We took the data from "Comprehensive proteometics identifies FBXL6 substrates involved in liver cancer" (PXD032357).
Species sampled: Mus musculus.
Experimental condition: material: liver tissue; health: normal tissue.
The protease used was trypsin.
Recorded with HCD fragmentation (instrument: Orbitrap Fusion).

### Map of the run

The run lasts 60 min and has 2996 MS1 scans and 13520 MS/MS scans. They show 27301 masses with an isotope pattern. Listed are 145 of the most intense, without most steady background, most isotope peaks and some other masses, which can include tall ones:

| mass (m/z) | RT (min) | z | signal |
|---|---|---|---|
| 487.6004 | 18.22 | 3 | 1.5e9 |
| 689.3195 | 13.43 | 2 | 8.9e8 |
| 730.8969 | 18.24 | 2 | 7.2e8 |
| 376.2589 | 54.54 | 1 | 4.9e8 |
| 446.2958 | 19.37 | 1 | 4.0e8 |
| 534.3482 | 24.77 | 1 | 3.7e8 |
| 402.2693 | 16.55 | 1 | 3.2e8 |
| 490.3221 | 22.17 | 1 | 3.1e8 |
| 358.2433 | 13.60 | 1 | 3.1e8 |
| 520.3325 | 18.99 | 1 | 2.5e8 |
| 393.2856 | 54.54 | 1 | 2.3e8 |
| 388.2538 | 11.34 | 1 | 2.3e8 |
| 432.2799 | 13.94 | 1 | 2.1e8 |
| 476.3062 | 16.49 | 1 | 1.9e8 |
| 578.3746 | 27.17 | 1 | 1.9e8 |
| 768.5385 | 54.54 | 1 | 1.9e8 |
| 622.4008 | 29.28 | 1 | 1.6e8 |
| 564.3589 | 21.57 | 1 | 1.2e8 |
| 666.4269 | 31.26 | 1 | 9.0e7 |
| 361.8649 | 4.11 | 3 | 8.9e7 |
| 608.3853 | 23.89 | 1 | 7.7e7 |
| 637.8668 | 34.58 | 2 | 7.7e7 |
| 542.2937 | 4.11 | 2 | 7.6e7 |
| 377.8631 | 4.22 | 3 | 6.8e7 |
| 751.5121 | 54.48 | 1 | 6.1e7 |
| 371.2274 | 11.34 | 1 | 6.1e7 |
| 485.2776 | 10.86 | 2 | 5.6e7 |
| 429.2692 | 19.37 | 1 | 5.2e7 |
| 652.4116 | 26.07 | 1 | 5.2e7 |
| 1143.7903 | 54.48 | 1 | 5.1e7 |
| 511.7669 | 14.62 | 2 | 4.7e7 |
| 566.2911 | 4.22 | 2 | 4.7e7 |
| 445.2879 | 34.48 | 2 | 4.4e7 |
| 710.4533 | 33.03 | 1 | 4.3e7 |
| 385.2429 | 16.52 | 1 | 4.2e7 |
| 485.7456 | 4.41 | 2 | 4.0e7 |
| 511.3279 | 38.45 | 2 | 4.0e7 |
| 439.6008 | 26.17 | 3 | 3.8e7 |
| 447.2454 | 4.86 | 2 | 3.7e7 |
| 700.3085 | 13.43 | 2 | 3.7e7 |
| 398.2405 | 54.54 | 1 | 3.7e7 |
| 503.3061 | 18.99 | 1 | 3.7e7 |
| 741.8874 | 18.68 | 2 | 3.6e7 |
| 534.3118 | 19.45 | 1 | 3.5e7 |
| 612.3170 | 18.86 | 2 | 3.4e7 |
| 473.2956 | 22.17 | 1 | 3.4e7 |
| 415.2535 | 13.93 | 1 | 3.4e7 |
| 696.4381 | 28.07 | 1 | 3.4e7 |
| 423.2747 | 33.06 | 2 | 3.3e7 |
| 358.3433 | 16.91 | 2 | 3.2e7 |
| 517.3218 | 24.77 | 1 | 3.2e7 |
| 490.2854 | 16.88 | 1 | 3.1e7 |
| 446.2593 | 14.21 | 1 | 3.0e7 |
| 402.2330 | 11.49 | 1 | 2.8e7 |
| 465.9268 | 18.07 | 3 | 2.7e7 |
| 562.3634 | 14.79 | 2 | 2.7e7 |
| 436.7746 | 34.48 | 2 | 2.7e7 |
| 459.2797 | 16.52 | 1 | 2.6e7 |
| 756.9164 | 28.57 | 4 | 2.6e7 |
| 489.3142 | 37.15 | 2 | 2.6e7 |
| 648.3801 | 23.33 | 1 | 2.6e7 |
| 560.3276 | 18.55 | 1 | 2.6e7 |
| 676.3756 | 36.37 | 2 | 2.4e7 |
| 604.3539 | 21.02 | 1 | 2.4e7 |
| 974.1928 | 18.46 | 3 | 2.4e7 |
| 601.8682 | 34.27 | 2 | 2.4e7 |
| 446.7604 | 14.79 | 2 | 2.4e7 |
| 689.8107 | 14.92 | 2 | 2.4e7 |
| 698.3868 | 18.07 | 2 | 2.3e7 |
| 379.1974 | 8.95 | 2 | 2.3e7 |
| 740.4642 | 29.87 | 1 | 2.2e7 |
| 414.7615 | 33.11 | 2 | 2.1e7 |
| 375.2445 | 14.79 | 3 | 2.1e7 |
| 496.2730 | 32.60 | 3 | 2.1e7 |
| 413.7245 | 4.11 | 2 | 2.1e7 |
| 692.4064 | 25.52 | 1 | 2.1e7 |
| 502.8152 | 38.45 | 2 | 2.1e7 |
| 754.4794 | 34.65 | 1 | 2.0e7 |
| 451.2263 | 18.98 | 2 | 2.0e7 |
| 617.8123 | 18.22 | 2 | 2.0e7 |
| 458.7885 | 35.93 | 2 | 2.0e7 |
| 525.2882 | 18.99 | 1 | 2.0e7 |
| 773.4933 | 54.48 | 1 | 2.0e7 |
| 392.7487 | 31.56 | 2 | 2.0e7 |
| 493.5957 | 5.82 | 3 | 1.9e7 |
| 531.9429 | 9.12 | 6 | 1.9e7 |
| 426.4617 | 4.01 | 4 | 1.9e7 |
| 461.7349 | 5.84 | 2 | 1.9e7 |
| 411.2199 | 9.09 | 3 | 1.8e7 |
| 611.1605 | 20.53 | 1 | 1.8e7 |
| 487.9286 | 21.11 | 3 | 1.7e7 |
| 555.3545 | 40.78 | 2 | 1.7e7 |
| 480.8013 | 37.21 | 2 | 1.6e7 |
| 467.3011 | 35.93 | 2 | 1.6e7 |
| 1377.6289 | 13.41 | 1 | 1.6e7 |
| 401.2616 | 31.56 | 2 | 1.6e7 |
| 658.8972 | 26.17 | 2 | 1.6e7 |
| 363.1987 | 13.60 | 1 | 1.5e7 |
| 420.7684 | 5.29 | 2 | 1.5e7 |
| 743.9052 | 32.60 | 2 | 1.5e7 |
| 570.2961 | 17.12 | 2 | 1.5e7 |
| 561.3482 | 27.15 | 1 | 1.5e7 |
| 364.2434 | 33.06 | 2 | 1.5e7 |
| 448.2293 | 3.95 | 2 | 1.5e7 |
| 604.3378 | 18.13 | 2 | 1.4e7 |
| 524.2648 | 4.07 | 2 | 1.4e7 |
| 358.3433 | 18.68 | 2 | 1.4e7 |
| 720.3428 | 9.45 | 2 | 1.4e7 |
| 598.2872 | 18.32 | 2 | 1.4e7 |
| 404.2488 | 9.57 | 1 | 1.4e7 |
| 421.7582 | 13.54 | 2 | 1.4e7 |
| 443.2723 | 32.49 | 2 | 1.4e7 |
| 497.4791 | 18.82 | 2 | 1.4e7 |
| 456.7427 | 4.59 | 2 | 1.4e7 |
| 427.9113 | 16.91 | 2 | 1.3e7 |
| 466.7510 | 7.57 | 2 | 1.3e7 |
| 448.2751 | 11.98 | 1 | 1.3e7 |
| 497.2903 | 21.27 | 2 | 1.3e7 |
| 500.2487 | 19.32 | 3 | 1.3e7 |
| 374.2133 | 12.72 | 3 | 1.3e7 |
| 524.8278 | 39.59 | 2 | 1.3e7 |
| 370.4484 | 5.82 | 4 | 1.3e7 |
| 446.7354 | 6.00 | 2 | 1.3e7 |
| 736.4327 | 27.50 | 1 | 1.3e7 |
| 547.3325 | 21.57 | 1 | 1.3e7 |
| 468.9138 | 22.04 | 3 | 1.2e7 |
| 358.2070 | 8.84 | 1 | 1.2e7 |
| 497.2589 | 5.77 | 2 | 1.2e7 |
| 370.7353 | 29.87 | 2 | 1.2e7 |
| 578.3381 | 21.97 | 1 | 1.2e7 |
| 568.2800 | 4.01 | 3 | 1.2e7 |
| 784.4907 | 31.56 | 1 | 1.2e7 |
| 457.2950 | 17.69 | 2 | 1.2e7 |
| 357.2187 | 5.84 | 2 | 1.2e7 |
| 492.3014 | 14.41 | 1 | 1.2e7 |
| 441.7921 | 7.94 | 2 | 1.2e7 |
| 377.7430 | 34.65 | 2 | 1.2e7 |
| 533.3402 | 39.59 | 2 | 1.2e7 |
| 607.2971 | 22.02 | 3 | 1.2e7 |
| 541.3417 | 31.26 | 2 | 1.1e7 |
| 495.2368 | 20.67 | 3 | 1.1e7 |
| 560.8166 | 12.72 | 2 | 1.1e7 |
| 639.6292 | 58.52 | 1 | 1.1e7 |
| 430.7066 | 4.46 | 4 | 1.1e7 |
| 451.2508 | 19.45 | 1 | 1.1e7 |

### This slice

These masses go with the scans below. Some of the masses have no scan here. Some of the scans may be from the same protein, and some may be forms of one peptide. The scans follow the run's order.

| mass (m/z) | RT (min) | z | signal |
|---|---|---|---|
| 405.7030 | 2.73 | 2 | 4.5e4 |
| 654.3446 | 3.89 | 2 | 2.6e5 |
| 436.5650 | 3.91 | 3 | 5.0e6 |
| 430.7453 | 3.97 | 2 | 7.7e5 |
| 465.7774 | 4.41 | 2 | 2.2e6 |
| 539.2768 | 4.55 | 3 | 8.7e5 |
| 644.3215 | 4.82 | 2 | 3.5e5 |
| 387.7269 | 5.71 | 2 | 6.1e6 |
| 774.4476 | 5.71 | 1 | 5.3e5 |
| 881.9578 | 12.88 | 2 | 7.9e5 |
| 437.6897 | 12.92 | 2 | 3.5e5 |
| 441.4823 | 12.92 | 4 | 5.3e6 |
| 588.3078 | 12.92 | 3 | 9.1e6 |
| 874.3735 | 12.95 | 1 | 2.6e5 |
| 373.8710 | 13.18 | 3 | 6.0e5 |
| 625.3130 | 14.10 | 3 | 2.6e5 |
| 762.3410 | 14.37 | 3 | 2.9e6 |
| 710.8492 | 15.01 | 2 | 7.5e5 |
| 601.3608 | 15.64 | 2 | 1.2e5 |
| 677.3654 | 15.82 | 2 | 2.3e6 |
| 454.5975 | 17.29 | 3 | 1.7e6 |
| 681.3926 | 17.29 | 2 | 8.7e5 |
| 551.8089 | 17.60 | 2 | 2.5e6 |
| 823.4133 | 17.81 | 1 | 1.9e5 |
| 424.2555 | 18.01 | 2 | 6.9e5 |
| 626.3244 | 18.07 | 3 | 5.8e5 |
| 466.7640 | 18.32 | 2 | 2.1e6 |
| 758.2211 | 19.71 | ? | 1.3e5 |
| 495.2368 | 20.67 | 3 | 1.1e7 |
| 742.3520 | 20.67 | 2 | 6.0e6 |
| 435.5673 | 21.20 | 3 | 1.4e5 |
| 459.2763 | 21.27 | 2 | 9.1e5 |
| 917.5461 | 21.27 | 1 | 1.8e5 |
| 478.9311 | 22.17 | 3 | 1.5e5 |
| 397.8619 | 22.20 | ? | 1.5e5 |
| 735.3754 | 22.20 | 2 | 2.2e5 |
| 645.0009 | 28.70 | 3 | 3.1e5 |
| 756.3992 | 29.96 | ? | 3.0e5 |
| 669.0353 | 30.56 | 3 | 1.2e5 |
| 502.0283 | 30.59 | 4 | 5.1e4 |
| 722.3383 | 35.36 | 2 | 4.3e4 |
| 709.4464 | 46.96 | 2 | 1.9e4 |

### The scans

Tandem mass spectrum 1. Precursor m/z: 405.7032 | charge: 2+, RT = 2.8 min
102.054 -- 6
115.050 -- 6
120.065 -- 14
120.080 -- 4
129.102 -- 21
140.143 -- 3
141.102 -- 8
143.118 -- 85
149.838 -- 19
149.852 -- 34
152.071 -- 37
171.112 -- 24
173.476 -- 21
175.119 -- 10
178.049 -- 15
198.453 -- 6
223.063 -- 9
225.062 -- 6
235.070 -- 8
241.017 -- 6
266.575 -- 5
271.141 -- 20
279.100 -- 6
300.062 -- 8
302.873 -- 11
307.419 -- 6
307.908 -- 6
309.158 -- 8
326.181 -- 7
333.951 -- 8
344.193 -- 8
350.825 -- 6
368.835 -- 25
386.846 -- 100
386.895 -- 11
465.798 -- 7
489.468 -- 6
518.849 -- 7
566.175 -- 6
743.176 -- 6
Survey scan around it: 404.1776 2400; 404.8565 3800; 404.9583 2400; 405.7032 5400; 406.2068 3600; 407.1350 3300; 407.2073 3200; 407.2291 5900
Annotated peaks: no assignments
Candidate peptides: no peptide assigned

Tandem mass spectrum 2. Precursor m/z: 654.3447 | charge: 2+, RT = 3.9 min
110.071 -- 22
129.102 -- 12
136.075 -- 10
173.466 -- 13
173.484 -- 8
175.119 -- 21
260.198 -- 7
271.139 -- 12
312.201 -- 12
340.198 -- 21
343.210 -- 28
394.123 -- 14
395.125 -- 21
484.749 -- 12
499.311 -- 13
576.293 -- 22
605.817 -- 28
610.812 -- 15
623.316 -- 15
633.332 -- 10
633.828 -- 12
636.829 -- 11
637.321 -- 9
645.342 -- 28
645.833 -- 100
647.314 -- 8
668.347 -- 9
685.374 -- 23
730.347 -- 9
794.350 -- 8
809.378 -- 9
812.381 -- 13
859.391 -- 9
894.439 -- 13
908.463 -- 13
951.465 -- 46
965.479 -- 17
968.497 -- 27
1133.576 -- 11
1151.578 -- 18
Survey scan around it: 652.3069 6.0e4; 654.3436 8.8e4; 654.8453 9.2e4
Annotated peaks:
645.833: p-NH3++
951.465: y9-NH3+
343.210: y3+
645.342: p-H2O++
605.817: y10++
968.497: y9+
685.374: y6+
340.198: b2+
175.119: y1+
965.479: b8+
623.316: b5+
499.311: y4+
894.439: y8-NH3+
484.749: y9++
312.201: a2+
1133.576: b10+
809.378: b7+
668.347: y6-NH3+
Candidate peptides:
  PK(+114.04)GPEGERPAR [0.99]

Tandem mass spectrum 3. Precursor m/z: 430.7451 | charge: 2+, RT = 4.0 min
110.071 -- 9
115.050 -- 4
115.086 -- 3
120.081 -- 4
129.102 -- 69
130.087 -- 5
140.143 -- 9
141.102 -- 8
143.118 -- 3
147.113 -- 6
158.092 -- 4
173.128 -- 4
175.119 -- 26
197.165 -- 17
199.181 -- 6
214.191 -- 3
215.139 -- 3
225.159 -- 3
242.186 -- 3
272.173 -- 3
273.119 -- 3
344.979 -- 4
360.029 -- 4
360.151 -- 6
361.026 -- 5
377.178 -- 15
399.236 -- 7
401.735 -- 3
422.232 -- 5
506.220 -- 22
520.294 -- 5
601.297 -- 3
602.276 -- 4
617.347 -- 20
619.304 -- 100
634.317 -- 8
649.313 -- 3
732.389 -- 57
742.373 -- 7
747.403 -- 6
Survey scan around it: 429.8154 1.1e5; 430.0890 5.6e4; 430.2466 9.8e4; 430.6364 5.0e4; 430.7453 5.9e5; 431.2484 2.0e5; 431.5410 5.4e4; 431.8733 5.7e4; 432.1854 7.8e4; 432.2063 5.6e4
Annotated peaks:
619.304: y5+
732.389: y6+
175.119: y1+
506.220: y4+
377.178: y3+
360.151: y3-NH3+
422.232: p-NH3++
602.276: y5-NH3+
158.092: y1-NH3+
242.186: b2+
214.191: a2+
225.159: b2-NH3+
601.297: y5-H2O+
273.119: y2-NH3+
Candidate peptides:
  KILESDR [0.99]

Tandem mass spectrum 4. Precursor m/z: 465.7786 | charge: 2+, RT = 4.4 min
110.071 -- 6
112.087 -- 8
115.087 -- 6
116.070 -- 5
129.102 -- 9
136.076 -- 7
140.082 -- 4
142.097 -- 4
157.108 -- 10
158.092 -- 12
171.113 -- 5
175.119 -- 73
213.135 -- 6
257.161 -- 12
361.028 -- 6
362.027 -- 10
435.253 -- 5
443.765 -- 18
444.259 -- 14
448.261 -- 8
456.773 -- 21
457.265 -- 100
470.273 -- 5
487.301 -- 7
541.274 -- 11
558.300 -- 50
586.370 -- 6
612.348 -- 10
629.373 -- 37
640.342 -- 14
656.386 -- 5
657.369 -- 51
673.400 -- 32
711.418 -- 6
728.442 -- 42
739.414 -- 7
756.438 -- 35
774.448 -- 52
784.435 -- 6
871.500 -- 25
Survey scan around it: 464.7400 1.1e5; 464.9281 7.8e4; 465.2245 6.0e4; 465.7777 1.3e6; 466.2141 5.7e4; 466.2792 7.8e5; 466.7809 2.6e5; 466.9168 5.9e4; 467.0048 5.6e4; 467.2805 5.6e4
Annotated peaks:
457.265: p-NH3++
175.119: y1+
774.448: y7+
657.369: b6+
558.300: b5+
728.442: a7+
629.373: a6+
756.438: b7+
673.400: y6+
456.773: p-H2O++
640.342: b6-NH3+
444.259: b4+
257.161: y2-NH3+
158.092: y1-NH3+
541.274: b5-NH3+
157.108: y1-H2O+
112.087: immonium R-NH3
487.301: y4+
739.414: b7-NH3+
586.370: y5+
470.273: y4-NH3+
Candidate peptides:
  RTSVNVVR [0.99]

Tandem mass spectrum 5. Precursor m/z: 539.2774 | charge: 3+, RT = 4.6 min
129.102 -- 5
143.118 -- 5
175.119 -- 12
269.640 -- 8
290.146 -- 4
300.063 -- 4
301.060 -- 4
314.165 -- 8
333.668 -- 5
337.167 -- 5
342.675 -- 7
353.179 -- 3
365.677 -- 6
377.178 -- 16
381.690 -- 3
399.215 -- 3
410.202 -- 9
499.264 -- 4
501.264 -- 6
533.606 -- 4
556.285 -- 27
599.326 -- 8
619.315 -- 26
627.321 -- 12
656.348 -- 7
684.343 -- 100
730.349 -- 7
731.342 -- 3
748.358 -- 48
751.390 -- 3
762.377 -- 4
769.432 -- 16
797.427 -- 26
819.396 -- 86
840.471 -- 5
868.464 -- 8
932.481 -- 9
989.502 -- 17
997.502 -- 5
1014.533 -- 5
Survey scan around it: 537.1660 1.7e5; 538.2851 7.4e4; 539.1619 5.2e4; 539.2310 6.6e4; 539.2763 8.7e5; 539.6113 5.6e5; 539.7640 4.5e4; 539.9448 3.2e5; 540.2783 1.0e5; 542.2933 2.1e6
Annotated peaks:
684.343: b8+
819.396: y6+
748.358: y5+
556.285: b6+
797.427: b9+
619.315: y4+
989.502: y8+
377.178: y3+
769.432: a9+
627.321: b7+
175.119: y1+
410.202: y6++
932.481: y7+
868.464: b10+
599.326: a7+
314.165: b7++
269.640: b6-H2O++
656.348: a8+
342.675: b8++
365.677: y5-H2O++
997.502: b11+
840.471: a10+
333.668: b8-H2O++
533.606: p-NH3+++
290.146: y2+
499.264: b5+
399.215: b9++
Candidate peptides:
  RSPGTGAGLAEK(+114.04)SDR [0.99]

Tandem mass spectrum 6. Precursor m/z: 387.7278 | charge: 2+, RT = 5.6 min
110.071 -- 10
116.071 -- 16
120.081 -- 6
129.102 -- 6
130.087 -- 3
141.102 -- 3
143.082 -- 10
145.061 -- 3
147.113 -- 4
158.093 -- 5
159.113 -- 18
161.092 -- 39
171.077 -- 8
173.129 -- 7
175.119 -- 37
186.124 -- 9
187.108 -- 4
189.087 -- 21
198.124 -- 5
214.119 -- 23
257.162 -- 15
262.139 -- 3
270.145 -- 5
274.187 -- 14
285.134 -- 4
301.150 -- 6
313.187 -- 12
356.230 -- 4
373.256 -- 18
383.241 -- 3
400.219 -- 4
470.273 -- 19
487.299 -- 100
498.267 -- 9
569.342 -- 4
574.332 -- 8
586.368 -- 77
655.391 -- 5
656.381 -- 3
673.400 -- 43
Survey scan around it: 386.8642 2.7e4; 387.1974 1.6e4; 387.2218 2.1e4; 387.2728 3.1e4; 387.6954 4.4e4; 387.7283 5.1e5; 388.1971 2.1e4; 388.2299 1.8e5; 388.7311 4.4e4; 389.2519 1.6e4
Relative to scan 4, this peptide measures about 156.10 Da lighter. Recurring here: that scan's y1+, y4+, y5+ and y6+.
Annotated peaks:
487.299: y4+
586.368: y5+
673.400: y6+
161.092: a2+
175.119: y1+
214.119: int VN
189.087: b2+
470.273: y4-NH3+
373.256: y3+
159.113: int SV-CO
257.162: y2-NH3+
274.187: y2+
313.187: int VNV
186.124: int VN-CO
171.077: b2-H2O+
301.150: int SVN
270.145: b3-H2O+
158.093: y1-NH3+
655.391: y6-H2O+
187.108: int SV
569.342: y5-NH3+
356.230: y3-NH3+
400.219: int SVNV
Candidate peptides:
  TSVNVVR [0.99]

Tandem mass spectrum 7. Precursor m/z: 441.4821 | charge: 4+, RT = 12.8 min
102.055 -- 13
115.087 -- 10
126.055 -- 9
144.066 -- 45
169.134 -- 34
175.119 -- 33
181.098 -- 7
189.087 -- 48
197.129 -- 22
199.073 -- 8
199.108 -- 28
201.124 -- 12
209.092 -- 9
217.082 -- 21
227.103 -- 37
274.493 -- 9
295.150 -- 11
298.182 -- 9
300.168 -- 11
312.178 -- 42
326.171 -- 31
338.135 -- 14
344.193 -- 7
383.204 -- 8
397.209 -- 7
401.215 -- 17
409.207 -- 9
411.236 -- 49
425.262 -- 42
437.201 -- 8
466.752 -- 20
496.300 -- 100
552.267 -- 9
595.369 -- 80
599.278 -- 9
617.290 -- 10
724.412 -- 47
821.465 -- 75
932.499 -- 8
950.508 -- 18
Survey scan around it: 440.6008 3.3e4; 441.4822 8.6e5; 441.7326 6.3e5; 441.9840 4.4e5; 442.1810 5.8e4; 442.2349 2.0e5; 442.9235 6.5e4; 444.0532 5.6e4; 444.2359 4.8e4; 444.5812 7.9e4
Annotated peaks:
496.300: y4+
595.369: y5+
821.465: y7+
411.236: y7++
189.087: a2+
724.412: y6+
312.178: y2+
425.262: y3+
227.103: int EP
169.134: int PV-CO
175.119: y1+
326.171: int PVE
199.108: int TP
197.129: int PV
217.082: b2+
466.752: y8-H2O++
950.508: y8+
401.215: int TGK(+114.04)
102.055: immonium E
295.150: y2-NH3+
300.168: int GK(+114.04)
617.290: b5+
209.092: int EP-H2O
599.278: b5-H2O+
274.493: y7+++
552.267: int PVEPE
199.073: b2-H2O+
383.204: int TGK(+114.04)-H2O
932.499: y8-H2O+
397.209: int PEVA
344.193: int K(+114.04)T
181.098: int TP-H2O
Candidate peptides:
  DTGK(+114.04)TPVEPEVAIHR [0.99]

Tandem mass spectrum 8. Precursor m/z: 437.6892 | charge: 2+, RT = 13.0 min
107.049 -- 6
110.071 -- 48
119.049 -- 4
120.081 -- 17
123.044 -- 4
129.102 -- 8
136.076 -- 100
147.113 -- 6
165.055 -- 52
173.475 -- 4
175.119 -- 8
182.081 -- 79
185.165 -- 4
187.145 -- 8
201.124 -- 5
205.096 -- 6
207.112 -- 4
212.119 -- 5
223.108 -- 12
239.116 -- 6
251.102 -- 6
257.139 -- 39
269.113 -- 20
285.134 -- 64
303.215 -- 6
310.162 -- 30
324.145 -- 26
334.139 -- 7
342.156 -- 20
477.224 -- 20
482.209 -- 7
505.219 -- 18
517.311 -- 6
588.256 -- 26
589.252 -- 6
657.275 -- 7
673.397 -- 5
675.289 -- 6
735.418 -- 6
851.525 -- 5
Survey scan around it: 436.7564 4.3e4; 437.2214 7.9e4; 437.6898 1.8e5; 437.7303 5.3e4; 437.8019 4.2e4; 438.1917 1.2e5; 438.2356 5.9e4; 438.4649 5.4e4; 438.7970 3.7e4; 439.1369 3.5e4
Annotated peaks:
136.076: immonium Y
182.081: y1+
285.134: b2+
110.071: immonium H
257.139: a2+
324.145: b3-H2O+
588.256: b5-H2O+
477.224: a4+
342.156: b3+
269.113: y2+
505.219: b4+
120.081: immonium F
675.289: b6-H2O+
205.096: int FG
251.102: y2-H2O+
Candidate peptides:
  HFGYTSY [0.99]

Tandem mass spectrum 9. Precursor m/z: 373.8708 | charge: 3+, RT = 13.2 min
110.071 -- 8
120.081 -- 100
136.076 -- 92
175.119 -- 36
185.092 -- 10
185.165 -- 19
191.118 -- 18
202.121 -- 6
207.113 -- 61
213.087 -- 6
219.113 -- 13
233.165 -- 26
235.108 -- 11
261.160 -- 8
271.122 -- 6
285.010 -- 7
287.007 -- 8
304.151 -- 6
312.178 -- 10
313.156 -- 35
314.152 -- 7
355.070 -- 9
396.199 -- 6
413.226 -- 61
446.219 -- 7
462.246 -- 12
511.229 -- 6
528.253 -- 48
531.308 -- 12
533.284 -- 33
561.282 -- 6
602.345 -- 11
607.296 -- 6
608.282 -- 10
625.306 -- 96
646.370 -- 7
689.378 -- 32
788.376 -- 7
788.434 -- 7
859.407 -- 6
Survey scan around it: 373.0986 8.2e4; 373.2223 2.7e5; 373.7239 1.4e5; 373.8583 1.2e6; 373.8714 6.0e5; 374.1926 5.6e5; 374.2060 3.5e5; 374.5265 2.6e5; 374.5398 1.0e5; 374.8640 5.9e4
Annotated peaks:
120.081: immonium F
689.378: y6+
531.308: y4+
602.345: y5+
185.092: b2+
446.219: int SAMR
314.152: b3-H2O+
859.407: b8-NH3+
Candidate peptides:
  PSFVSAMRPK [0.80]

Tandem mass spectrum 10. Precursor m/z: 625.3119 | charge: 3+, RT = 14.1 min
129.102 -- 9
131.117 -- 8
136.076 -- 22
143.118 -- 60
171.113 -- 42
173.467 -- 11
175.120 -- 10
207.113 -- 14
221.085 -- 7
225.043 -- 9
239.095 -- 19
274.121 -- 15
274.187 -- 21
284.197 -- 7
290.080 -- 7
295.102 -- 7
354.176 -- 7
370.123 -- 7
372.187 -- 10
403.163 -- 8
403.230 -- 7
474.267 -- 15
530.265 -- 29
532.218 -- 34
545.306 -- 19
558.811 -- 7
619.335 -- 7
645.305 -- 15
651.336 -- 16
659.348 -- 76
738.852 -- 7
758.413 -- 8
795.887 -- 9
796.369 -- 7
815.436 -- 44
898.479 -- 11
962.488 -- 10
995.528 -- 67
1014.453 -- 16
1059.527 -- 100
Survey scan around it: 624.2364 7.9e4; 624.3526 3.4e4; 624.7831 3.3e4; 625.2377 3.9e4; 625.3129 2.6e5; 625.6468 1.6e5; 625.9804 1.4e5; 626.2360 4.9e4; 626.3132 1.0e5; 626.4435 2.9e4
Annotated peaks:
1059.527: y10+
659.348: y6+
995.528: y10-CH4SO+
143.118: a2+
815.436: y8+
171.113: b2+
532.218: int C(+57.02)EK(+114.04)
530.265: y10++
274.187: y2+
545.306: y5+
651.336: y11++
274.121: int LC(+57.02)
645.305: int LC(+57.02)EK(+114.04)
474.267: y4+
898.479: y9-CH4SO+
175.120: y1+
372.187: int EK(+114.04)
403.163: int LC(+57.02)E
758.413: y7+
284.197: b3+
290.080: int C(+57.02)E
403.230: y3+
619.335: y11-CH4SO++
354.176: int EK(+114.04)-H2O
Candidate peptides:
  AVLC(+57.02)EK(+114.04)PM(+15.99)GVNAAEVR [0.99]

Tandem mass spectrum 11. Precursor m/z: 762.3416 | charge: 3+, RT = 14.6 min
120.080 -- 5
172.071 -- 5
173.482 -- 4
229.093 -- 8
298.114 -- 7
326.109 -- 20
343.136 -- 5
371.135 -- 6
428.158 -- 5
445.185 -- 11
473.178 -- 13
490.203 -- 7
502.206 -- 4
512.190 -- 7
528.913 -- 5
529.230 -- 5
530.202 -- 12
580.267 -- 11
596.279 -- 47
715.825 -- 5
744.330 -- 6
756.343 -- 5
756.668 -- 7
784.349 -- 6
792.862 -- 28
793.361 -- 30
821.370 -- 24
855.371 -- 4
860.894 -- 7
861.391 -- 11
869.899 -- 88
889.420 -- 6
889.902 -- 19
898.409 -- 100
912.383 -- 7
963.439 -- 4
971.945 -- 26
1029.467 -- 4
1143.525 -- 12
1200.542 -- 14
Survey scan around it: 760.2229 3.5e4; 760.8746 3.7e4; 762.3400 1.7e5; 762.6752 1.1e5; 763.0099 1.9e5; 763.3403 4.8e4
Annotated peaks: no assignments
Candidate peptides: unidentified

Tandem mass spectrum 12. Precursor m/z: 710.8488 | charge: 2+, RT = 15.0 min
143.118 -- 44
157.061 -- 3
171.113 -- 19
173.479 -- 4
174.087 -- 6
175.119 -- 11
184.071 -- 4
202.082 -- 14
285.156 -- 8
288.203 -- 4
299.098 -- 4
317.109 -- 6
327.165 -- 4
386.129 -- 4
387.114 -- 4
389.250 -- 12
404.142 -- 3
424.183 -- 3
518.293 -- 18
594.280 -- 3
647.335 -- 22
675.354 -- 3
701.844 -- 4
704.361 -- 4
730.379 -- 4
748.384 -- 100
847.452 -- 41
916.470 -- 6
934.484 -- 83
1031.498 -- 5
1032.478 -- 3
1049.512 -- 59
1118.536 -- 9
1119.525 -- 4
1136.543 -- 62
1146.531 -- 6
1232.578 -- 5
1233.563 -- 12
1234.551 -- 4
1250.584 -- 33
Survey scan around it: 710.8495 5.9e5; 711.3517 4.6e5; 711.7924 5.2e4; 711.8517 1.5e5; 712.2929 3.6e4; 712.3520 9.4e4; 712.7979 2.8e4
Annotated peaks:
748.384: y6+
934.484: y8+
1136.543: y10+
1049.512: y9+
143.118: a2+
847.452: y7+
1250.584: y11+
647.335: y5+
171.113: b2+
518.293: y4+
202.082: int NS
1233.563: y11-NH3+
389.250: y3+
175.119: y1+
1118.536: y10-H2O+
285.156: b3+
317.109: int NSD
916.470: y8-H2O+
174.087: int NS-CO
1031.498: y9-H2O+
1232.578: y11-H2O+
299.098: int NSD-H2O
288.203: y2+
184.071: int NS-H2O
1119.525: y10-NH3+
730.379: y6-H2O+
701.844: p-H2O++
404.142: int NSDS
1032.478: y9-NH3+
Candidate peptides:
  GLNSDSVTEETLR [0.99]

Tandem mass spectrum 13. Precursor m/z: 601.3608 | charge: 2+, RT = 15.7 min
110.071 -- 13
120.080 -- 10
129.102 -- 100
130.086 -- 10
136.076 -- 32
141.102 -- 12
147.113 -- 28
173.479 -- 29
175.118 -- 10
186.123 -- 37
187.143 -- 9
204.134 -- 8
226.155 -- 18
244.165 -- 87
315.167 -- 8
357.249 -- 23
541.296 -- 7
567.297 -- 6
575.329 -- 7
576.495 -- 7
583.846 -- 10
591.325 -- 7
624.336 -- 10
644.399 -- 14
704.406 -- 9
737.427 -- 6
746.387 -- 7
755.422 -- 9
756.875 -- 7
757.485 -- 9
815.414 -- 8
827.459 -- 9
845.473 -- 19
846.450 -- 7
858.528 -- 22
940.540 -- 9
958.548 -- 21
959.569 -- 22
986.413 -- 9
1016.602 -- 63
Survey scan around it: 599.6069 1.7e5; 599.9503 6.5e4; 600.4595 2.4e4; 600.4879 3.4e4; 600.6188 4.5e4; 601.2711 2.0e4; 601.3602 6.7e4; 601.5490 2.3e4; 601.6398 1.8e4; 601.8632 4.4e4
Annotated peaks:
129.102: y1-H2O+
244.165: y2+
1016.602: y10+
186.123: b2+
147.113: y1+
357.249: y3+
858.528: y8+
959.569: y9+
958.548: b10+
845.473: b9+
226.155: y2-H2O+
644.399: y6+
130.086: y1-NH3+
940.540: b10-H2O+
757.485: y7+
827.459: b9-H2O+
541.296: b6-NH3+
Candidate peptides:
  GKGTTITSVLPK [0.99]

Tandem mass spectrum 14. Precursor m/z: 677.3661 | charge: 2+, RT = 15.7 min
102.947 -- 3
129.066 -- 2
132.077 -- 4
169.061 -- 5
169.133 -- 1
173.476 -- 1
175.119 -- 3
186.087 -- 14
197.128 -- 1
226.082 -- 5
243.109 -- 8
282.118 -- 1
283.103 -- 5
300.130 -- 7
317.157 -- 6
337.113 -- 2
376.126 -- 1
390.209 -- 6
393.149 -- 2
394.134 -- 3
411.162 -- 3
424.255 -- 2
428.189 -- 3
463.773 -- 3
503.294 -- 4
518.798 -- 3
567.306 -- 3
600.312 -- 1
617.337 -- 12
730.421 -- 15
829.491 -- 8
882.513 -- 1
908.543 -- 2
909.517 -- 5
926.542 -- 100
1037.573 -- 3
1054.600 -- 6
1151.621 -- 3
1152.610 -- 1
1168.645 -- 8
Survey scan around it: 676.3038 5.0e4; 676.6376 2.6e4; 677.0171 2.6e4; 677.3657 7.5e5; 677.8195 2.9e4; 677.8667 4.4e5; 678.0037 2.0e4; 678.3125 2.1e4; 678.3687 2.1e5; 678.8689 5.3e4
Annotated peaks:
926.542: y8+
730.421: y6+
186.087: b2+
617.337: y5+
829.491: y7+
243.109: int QN
1168.645: y10+
300.130: b3+
1054.600: y9+
390.209: y3+
169.061: b2-NH3+
283.103: b3-NH3+
909.517: y8-NH3+
503.294: y4+
1037.573: y9-NH3+
411.162: b4-NH3+
428.189: b4+
1151.621: y10-NH3+
518.798: y9-H2O++
463.773: y8++
175.119: y1+
424.255: int PVLN
282.118: b3-H2O+
169.133: int PV-CO
197.128: int PV
600.312: y5-NH3+
Candidate peptides:
  GQNQPVLNITNR [0.99]

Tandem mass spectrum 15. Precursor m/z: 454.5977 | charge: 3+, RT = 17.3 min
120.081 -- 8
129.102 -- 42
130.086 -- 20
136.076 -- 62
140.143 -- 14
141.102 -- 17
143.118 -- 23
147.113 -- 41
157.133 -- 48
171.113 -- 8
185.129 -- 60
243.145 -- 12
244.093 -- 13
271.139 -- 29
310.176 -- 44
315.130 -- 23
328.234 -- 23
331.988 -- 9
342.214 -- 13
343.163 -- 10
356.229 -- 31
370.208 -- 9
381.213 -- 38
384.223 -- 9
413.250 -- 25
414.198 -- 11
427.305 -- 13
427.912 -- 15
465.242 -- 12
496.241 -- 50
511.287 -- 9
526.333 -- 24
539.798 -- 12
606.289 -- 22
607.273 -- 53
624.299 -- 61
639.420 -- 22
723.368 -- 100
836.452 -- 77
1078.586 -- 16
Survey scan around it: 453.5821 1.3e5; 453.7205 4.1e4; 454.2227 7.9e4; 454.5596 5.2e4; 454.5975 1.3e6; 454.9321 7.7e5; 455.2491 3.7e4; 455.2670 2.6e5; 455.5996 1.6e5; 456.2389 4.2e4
Annotated peaks:
723.368: y6+
836.452: y7+
136.076: immonium Y
624.299: y5+
185.129: b2+
607.273: y5-NH3+
496.241: y4+
157.133: a2+
310.176: y2+
129.102: y1-H2O+
147.113: y1+
381.213: y3+
356.229: int K(+114.04)I
413.250: int AVK(+114.04)
526.333: b4+
143.118: int AV-CO
315.130: int QDA
328.234: int K(+114.04)I-CO
606.289: y5-H2O+
639.420: b5+
130.086: y1-NH3+
1078.586: y8+
244.093: int QD
342.214: int VK(+114.04)
539.798: y8++
414.198: int VQDA
343.163: int VQD
171.113: int AV
Candidate peptides:
  IAVK(+114.04)IVQDAYK [0.99]

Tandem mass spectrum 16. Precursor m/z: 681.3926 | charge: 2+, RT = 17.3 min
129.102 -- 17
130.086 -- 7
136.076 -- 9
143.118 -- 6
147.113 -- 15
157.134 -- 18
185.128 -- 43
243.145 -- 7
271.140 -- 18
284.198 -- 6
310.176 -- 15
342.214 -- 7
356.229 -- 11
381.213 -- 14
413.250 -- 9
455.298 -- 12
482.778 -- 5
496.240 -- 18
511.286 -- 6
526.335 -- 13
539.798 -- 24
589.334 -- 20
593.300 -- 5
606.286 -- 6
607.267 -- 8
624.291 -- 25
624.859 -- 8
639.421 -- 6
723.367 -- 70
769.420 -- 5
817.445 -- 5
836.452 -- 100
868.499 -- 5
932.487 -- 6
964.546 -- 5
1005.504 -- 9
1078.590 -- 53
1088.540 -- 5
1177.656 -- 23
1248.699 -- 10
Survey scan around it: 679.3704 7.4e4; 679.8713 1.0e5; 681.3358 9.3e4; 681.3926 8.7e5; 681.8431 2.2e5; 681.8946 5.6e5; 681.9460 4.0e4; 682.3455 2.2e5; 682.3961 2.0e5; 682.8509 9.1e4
The same neutral mass as scan 15, in a different charge state and at about the same time. Recurring here: scan 15's y1+, y2+, y3+, y4+, y6+, y7+, y8+ and y8++.
Annotated peaks:
836.452: y7+
723.367: y6+
1078.590: y8+
185.128: b2+
539.798: y8++
1177.656: y9+
589.334: y9++
157.134: a2+
496.240: y4+
129.102: y1-H2O+
147.113: y1+
310.176: y2+
381.213: y3+
526.335: b4+
455.298: int VK(+114.04)I
356.229: int K(+114.04)I
1248.699: y10+
413.250: int AVK(+114.04)
136.076: immonium Y
607.267: y5-NH3+
130.086: y1-NH3+
342.214: int VK(+114.04)
639.421: b5+
606.286: y5-H2O+
284.198: b3+
482.778: b8-NH3++
964.546: b8-NH3+
Candidate peptides:
  IAVK(+114.04)IVQDAYK [0.99]

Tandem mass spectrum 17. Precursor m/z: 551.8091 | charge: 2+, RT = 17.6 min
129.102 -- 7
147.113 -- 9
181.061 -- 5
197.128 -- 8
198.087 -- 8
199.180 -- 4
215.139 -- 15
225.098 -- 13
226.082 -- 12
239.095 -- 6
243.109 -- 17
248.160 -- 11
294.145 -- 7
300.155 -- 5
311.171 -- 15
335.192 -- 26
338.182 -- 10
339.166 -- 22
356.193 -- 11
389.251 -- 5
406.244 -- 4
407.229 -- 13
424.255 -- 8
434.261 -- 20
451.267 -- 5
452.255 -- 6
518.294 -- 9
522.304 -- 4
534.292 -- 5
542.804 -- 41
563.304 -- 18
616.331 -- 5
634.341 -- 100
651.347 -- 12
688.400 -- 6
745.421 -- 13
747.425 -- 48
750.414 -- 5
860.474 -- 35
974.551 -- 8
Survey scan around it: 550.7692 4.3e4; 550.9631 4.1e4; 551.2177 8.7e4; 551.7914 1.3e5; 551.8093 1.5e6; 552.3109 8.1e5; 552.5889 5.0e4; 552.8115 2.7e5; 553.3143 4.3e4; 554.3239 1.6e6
Annotated peaks:
634.341: y6+
747.425: y7+
542.804: p-H2O++
335.192: y3+
339.166: b3-NH3+
434.261: y4+
563.304: y5+
243.109: b2+
225.098: b2-H2O+
226.082: b2-NH3+
651.347: b6-H2O+
356.193: b3+
248.160: y2+
338.182: b3-H2O+
147.113: y1+
974.551: y9+
129.102: y1-H2O+
452.255: b4-NH3+
750.414: b7-H2O+
451.267: b4-H2O+
300.155: int AEV
616.331: y6-H2O+
522.304: b5-H2O+
Candidate peptides:
  QNLIAEVSTK [0.99]

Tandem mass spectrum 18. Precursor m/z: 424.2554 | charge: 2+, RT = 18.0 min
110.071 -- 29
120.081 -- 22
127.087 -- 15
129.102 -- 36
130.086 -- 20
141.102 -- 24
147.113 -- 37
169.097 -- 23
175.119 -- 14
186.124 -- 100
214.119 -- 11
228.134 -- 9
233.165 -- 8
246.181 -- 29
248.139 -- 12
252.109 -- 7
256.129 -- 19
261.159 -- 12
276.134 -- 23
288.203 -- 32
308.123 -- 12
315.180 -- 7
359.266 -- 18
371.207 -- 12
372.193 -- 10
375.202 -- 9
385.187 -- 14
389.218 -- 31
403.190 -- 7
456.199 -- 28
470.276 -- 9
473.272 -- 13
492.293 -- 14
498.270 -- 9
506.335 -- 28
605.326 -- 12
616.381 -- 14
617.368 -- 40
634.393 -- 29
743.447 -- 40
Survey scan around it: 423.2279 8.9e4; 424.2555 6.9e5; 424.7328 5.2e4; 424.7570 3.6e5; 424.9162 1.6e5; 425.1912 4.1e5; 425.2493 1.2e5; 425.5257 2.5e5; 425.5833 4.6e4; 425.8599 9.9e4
Annotated peaks:
186.124: a2+
617.368: y5-NH3+
147.113: y1+
129.102: y1-H2O+
389.218: int QFL
634.393: y5+
246.181: y2+
506.335: y4+
120.081: immonium F
130.086: y1-NH3+
359.266: y3+
214.119: b2+
375.202: int VQF
Candidate peptides:
  NVQFLVK [0.99]

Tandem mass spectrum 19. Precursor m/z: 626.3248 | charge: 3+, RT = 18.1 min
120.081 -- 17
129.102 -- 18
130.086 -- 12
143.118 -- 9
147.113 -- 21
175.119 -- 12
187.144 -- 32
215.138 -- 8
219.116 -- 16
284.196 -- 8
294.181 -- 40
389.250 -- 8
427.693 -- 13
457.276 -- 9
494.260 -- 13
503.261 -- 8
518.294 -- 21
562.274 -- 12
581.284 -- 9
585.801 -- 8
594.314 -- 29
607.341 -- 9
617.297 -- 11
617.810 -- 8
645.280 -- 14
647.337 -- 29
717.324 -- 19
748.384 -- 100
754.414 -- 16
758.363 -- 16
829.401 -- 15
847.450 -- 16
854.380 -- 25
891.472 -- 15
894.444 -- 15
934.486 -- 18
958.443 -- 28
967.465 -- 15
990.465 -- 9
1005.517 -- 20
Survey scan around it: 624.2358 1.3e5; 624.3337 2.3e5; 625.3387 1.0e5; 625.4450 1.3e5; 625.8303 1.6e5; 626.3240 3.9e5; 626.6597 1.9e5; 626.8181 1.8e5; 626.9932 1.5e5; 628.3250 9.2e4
Against scan 12, this peptide measures about 456.27 Da heavier. Shared peaks include scan 12's y1+, y3+, y4+, y5+, y6+, y7+ and y8+.
Annotated peaks:
748.384: y6+
187.144: a2+
647.337: y5+
518.294: y4+
934.486: y8+
847.450: y7+
175.119: y1+
457.276: b3+
389.250: y3+
215.138: b2+
Candidate peptides:
  TLK(+114.04)GLNSDSVTEETLR [0.99]

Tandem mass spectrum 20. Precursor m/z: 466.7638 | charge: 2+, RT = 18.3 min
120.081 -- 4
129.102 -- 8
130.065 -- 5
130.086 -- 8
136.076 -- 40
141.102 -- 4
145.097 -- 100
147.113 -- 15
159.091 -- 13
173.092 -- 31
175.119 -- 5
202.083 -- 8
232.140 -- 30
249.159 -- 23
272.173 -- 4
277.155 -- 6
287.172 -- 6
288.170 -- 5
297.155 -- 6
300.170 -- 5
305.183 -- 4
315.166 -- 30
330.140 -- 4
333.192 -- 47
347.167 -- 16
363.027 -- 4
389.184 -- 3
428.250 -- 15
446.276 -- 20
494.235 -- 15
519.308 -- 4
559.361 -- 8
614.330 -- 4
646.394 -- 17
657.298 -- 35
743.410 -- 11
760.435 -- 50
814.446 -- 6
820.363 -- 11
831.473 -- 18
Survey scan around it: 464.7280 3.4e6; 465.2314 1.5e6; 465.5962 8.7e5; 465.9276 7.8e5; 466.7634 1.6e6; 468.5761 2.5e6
Annotated peaks:
145.097: a2+
760.435: y6+
333.192: y2+
173.092: b2+
315.166: int NSL
446.276: y3+
831.473: y7+
646.394: y5+
147.113: y1+
428.250: int NSLL
159.091: immonium W
743.410: y6-NH3+
129.102: y1-H2O+
559.361: y4+
130.086: y1-NH3+
202.083: int NS
814.446: y7-NH3+
297.155: int NSL-H2O
300.170: int LW
272.173: int LW-CO
Candidate peptides:
  TANSLLWK [0.99]

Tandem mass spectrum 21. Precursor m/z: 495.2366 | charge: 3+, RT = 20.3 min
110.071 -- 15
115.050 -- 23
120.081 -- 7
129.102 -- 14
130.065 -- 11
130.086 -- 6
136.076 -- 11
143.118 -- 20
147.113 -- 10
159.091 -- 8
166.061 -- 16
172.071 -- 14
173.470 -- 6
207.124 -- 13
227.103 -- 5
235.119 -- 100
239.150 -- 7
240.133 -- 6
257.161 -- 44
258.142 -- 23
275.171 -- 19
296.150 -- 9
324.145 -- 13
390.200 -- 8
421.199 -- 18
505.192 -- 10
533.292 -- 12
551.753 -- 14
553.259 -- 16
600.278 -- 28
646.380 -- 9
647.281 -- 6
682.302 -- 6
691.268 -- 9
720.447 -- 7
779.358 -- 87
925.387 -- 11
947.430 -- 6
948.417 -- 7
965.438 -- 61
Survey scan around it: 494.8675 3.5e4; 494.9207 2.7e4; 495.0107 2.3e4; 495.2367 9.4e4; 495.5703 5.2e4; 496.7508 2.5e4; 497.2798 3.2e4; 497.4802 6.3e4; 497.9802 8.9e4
Annotated peaks:
235.119: int PH
779.358: y6+
965.438: y7+
257.161: y2-H2O+
600.278: y9++
115.050: b2+
258.142: y2-NH3+
275.171: y2+
421.199: int PHW
553.259: y4+
110.071: immonium H
551.753: y8++
172.071: b3+
129.102: y1-H2O+
324.145: int HW
207.124: int PH-CO
136.076: immonium Y
147.113: y1+
505.192: int PEYD
296.150: int HW-CO
159.091: immonium W
390.200: y3+
948.417: y7-NH3+
682.302: y5+
130.086: y1-NH3+
947.430: y7-H2O+
227.103: int PE
Candidate peptides:
  GGGLPHWPEYDQK [0.99]

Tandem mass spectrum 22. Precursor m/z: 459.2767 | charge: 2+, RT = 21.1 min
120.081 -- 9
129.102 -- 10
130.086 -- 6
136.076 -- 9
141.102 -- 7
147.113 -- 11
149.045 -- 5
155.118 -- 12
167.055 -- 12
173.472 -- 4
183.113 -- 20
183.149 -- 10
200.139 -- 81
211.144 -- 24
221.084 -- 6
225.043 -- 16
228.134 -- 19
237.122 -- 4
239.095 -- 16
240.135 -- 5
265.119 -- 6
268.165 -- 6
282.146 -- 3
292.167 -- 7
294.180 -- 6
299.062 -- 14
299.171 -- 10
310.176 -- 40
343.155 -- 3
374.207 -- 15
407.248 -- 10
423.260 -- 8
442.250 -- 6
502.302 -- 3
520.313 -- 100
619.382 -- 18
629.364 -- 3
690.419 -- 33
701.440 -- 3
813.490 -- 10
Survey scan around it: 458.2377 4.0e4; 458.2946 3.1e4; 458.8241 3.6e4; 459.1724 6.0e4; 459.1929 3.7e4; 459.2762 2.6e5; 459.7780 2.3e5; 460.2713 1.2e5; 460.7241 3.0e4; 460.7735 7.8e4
Annotated peaks:
520.313: y4+
200.139: a2+
310.176: y2+
690.419: y6+
211.144: int PL
228.134: b2+
619.382: y5+
374.207: int PLY
147.113: y1+
299.171: b3+
129.102: y1-H2O+
183.149: int PL-CO
136.076: immonium Y
423.260: y3+
292.167: y2-H2O+
130.086: y1-NH3+
268.165: int AVP
282.146: b3-NH3+
502.302: y4-H2O+
Candidate peptides:
  NLAVPLYK [0.99]

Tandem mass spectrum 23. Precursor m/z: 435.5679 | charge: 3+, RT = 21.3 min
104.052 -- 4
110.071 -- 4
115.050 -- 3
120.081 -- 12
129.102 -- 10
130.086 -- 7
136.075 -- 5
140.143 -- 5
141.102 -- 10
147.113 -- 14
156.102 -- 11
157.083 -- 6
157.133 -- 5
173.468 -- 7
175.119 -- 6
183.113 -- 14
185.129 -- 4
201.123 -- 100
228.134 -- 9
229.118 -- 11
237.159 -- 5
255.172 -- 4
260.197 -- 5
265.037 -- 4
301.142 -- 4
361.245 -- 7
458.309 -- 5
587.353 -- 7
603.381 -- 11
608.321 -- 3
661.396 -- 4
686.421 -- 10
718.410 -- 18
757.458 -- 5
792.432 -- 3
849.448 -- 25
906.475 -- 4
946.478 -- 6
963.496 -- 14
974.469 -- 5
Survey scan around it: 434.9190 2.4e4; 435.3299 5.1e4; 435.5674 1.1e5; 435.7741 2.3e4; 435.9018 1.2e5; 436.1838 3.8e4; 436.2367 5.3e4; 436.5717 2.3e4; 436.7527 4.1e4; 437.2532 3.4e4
Annotated peaks:
201.123: a2+
849.448: y6+
718.410: y5+
963.496: y7+
147.113: y1+
603.381: y4+
229.118: b2+
129.102: y1-H2O+
228.134: int LN
361.245: y3+
130.086: y1-NH3+
260.197: y2+
104.052: immonium M
Candidate peptides:
  DILNMDK(+114.04)TLK [0.99]

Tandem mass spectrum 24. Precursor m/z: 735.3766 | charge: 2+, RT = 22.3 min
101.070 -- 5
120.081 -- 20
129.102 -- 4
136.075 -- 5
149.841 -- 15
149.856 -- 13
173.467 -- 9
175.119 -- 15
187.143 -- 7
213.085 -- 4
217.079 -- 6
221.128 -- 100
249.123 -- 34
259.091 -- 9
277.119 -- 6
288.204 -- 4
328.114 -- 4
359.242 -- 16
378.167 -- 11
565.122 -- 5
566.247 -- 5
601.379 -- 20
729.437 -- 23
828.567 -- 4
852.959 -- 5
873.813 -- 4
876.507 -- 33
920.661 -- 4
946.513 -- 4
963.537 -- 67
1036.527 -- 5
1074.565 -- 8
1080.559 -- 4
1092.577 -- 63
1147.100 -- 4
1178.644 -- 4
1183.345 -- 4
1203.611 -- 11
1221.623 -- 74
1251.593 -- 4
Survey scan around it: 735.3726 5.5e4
Annotated peaks:
221.128: a2+
1221.623: y9+
963.537: y7+
1092.577: y8+
249.123: b2+
876.507: y6+
729.437: y5+
120.081: immonium F
601.379: y4+
359.242: y3+
175.119: y1+
378.167: b3+
1203.611: y9-H2O+
259.091: int EE
1074.565: y8-H2O+
277.119: int FE
101.070: immonium Q
946.513: y7-NH3+
288.204: y2+
Candidate peptides:
  TFEESFQK(+114.04)ALR [0.90]

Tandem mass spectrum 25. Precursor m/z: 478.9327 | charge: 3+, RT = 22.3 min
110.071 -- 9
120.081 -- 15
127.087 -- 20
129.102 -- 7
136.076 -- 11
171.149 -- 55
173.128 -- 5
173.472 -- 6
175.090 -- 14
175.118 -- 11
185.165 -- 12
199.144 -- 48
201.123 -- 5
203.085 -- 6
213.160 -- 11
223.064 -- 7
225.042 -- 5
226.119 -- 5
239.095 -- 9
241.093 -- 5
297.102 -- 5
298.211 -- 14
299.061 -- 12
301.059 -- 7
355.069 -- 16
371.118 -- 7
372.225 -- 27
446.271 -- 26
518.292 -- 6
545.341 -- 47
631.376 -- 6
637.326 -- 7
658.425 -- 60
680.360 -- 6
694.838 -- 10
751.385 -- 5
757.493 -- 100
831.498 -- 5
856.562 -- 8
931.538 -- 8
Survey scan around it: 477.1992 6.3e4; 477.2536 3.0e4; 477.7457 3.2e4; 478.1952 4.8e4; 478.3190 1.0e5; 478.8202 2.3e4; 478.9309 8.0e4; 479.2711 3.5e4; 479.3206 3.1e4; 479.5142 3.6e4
Annotated peaks:
372.225: y3+
120.081: immonium F
175.090: a2+
931.538: y7+
129.102: y1-H2O+
203.085: b2+
Candidate peptides:
  AMLSTGFK(+114.04)IPQK [0.85]

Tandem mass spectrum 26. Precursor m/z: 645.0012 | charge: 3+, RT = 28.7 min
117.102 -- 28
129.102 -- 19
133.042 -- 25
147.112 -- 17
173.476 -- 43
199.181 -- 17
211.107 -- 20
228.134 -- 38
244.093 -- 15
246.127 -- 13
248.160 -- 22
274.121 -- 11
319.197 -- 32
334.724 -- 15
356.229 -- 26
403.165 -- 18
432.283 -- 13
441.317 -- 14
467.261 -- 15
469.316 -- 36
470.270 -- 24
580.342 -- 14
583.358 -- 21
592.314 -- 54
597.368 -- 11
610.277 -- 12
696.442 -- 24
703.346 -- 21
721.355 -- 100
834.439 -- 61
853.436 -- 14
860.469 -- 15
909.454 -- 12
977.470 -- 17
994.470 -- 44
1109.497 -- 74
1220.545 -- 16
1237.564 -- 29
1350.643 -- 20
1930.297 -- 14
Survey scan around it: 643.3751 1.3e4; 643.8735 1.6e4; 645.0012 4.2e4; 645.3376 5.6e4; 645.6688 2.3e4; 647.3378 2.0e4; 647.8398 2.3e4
Annotated peaks:
721.355: y6+
1109.497: y9+
834.439: y7+
592.314: y5+
994.470: y8+
228.134: b2+
469.316: int K(+114.04)LI
319.197: y3+
1237.564: y10+
356.229: int K(+114.04)L
133.042: immonium C(cam)
696.442: b5+
470.270: b3+
248.160: y2+
703.346: y6-H2O+
583.358: b4+
211.107: b2-NH3+
1350.643: y11+
129.102: y1-H2O+
403.165: int C(+57.02)LE
147.112: y1+
1220.545: y10-NH3+
244.093: int QD
853.436: y13++
432.283: y4+
246.127: int C(+57.02)L-CO
610.277: y10-H2O++
597.368: int QK(+114.04)LI
274.121: int C(+57.02)L
Candidate peptides:
  VQK(+114.04)LIQDC(+57.02)LEC(+57.02)LATK [0.99]

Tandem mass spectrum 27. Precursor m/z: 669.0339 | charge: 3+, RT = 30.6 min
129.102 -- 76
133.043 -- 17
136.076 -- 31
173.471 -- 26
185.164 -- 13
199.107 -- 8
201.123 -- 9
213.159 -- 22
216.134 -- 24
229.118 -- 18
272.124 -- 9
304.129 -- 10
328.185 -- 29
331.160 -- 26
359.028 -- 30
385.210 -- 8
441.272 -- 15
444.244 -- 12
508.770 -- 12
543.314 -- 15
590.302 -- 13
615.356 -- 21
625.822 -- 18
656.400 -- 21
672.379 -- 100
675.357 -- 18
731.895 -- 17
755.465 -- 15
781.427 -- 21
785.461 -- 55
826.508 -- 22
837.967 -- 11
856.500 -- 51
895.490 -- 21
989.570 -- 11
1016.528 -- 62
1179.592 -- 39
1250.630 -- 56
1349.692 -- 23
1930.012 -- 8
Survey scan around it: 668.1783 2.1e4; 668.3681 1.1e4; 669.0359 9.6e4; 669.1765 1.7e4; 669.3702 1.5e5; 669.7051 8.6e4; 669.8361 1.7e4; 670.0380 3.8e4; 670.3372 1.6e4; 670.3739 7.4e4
Annotated peaks:
672.379: y6+
129.102: y1-H2O+
1016.528: y9+
1250.630: y11+
785.461: y7+
856.500: y8+
1179.592: y10+
136.076: immonium Y
328.185: y6-NH3++
331.160: b3+
216.134: b2+
1349.692: y12+
213.159: int IV
826.508: b8+
781.427: y14++
615.356: y5+
656.400: b6+
895.490: y16++
229.118: int DI
675.357: y12++
625.822: y11++
731.895: y13++
133.043: immonium C(cam)
543.314: b5+
441.272: int DIVL
755.465: b7+
590.302: y10++
185.164: int IV-CO
444.244: b4+
508.770: y9++
989.570: b9+
837.967: y15++
201.123: int DI-CO
199.107: b2-NH3+
Candidate peptides:
  SKDIVLVAYC(+57.02)ALGSQRPK [0.99]

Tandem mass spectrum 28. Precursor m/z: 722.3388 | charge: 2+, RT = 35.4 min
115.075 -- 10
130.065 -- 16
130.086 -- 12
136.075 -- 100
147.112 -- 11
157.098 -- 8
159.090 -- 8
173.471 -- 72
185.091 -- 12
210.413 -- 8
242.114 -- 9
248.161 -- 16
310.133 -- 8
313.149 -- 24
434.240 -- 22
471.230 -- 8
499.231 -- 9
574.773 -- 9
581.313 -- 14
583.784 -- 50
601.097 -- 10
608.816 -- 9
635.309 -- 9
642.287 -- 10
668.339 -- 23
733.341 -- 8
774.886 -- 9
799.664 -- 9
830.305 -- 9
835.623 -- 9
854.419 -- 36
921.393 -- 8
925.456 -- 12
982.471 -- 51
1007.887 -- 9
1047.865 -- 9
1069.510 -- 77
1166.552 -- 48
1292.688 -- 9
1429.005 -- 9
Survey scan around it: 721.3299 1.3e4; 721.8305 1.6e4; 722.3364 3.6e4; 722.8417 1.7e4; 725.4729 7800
Annotated peaks:
136.075: immonium Y
1069.510: y9+
982.471: y8+
583.784: y10++
1166.552: y10+
854.419: y6+
313.149: int PSGA
668.339: y5+
434.240: y3+
248.161: y2+
581.313: y4+
185.091: int PS
925.456: y7+
130.086: y1-NH3+
147.112: y1+
242.114: int PSG
499.231: int PSGAW
574.773: y10-H2O++
159.090: immonium W
157.098: int PS-CO
Candidate peptides:
  GGYPSGAWSFWTK [0.99]

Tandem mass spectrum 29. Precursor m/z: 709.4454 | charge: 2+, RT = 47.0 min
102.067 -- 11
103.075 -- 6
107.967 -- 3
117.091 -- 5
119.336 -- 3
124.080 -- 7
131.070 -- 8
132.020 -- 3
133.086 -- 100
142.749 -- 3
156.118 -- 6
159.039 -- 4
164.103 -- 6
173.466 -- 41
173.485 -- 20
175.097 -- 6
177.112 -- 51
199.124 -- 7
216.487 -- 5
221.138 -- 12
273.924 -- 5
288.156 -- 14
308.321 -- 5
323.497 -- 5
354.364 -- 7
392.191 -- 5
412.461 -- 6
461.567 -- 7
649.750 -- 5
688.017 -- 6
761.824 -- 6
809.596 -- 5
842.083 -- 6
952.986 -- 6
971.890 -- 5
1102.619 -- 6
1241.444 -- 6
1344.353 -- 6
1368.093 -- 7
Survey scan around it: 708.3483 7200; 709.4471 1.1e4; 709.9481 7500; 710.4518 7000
Annotated peaks: no assignments
Candidate peptides: none found

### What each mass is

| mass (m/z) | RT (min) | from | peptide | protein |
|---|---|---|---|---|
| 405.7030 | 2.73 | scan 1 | unassigned | - |
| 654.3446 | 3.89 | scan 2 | PK(+114.04)GPEGERPAR | Rps10 |
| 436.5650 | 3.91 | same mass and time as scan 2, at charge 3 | PK(+114.04)GPEGERPAR | Rps10 |
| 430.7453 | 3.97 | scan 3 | KILESDR | Cps1 |
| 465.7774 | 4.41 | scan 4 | RTSVNVVR | Cps1 |
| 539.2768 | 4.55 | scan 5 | RSPGTGAGLAEK(+114.04)SDR | Gjb1 |
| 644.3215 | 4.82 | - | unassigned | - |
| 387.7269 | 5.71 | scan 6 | TSVNVVR | Cps1 |
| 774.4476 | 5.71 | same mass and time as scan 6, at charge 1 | TSVNVVR | Cps1 |
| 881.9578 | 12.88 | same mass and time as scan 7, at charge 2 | DTGK(+114.04)TPVEPEVAIHR | Rps20 |
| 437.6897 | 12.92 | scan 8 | HFGYTSY | Ctsb |
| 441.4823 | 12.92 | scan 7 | DTGK(+114.04)TPVEPEVAIHR | Rps20 |
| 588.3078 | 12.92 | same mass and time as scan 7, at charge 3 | DTGK(+114.04)TPVEPEVAIHR | Rps20 |
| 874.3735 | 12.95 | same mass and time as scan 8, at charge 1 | HFGYTSY | Ctsb |
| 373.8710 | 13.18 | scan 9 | PSFVSAMRPK (uncertain) | Ces1d, if the peptide is right |
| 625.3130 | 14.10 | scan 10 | AVLC(+57.02)EK(+114.04)PM(+15.99)GVNAAEVR | Dhdh |
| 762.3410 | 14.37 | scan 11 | unassigned | - |
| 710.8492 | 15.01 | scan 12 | GLNSDSVTEETLR | Cps1 |
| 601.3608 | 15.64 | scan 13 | GKGTTITSVLPK | Cps1 |
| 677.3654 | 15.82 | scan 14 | GQNQPVLNITNR | Cps1 |
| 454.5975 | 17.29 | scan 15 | IAVK(+114.04)IVQDAYK | Me1 |
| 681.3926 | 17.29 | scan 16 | IAVK(+114.04)IVQDAYK | Me1 |
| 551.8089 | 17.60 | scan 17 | QNLIAEVSTK | Cps1 |
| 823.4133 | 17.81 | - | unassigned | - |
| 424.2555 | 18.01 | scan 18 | NVQFLVK | Cps1 |
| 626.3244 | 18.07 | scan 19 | TLK(+114.04)GLNSDSVTEETLR | Cps1 |
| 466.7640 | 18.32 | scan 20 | TANSLLWK | Ces1d |
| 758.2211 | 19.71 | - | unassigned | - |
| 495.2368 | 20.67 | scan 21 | GGGLPHWPEYDQK | Ces1d |
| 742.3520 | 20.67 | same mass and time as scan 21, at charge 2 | GGGLPHWPEYDQK | Ces1d |
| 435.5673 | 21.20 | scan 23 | DILNMDK(+114.04)TLK | Cps1 |
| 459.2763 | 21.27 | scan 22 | NLAVPLYK | Cps1 |
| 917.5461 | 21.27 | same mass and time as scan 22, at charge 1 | NLAVPLYK | Cps1 |
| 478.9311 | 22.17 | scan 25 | AMLSTGFK(+114.04)IPQK | Cps1 |
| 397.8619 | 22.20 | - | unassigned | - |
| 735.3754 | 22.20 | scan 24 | TFEESFQK(+114.04)ALR | Cps1 |
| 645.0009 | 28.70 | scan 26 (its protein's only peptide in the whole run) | VQK(+114.04)LIQDC(+57.02)LEC(+57.02)LATK | Trim14 (rests on one peptide) |
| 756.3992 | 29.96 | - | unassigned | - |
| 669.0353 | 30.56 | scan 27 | SKDIVLVAYC(+57.02)ALGSQRPK | Akr1c19 |
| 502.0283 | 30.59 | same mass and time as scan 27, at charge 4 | SKDIVLVAYC(+57.02)ALGSQRPK | Akr1c19 |
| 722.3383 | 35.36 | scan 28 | GGYPSGAWSFWTK | Ctsb |
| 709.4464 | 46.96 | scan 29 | unassigned | - |

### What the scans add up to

- Scans 3, 4, 6, 12, 13, 14, 17, 18, 19, 22, 23, 24 and 25: 13 peptides of Carbamoyl-phosphate synthase [ammonia], mitochondrial (Cps1, Q8C196). These scans cover residues 198-207, 280-286, 317-328, 401-412, 682-689, 804-814, 883-905, 1063-1070, 1241-1247 and 1349-1360 of its 1500 residues.
- Scans 8 and 28: 2 peptides of Cathepsin B (Ctsb, P10605). These scans cover residues 152-164 and 224-230 of its 339 residues.
- Scans 20 and 21: 2 peptides of Carboxylesterase 1D (Ces1d, Q8VCT4). These scans cover residues 375-382 and 509-521 of its 565 residues. Scan 9 may belong here too.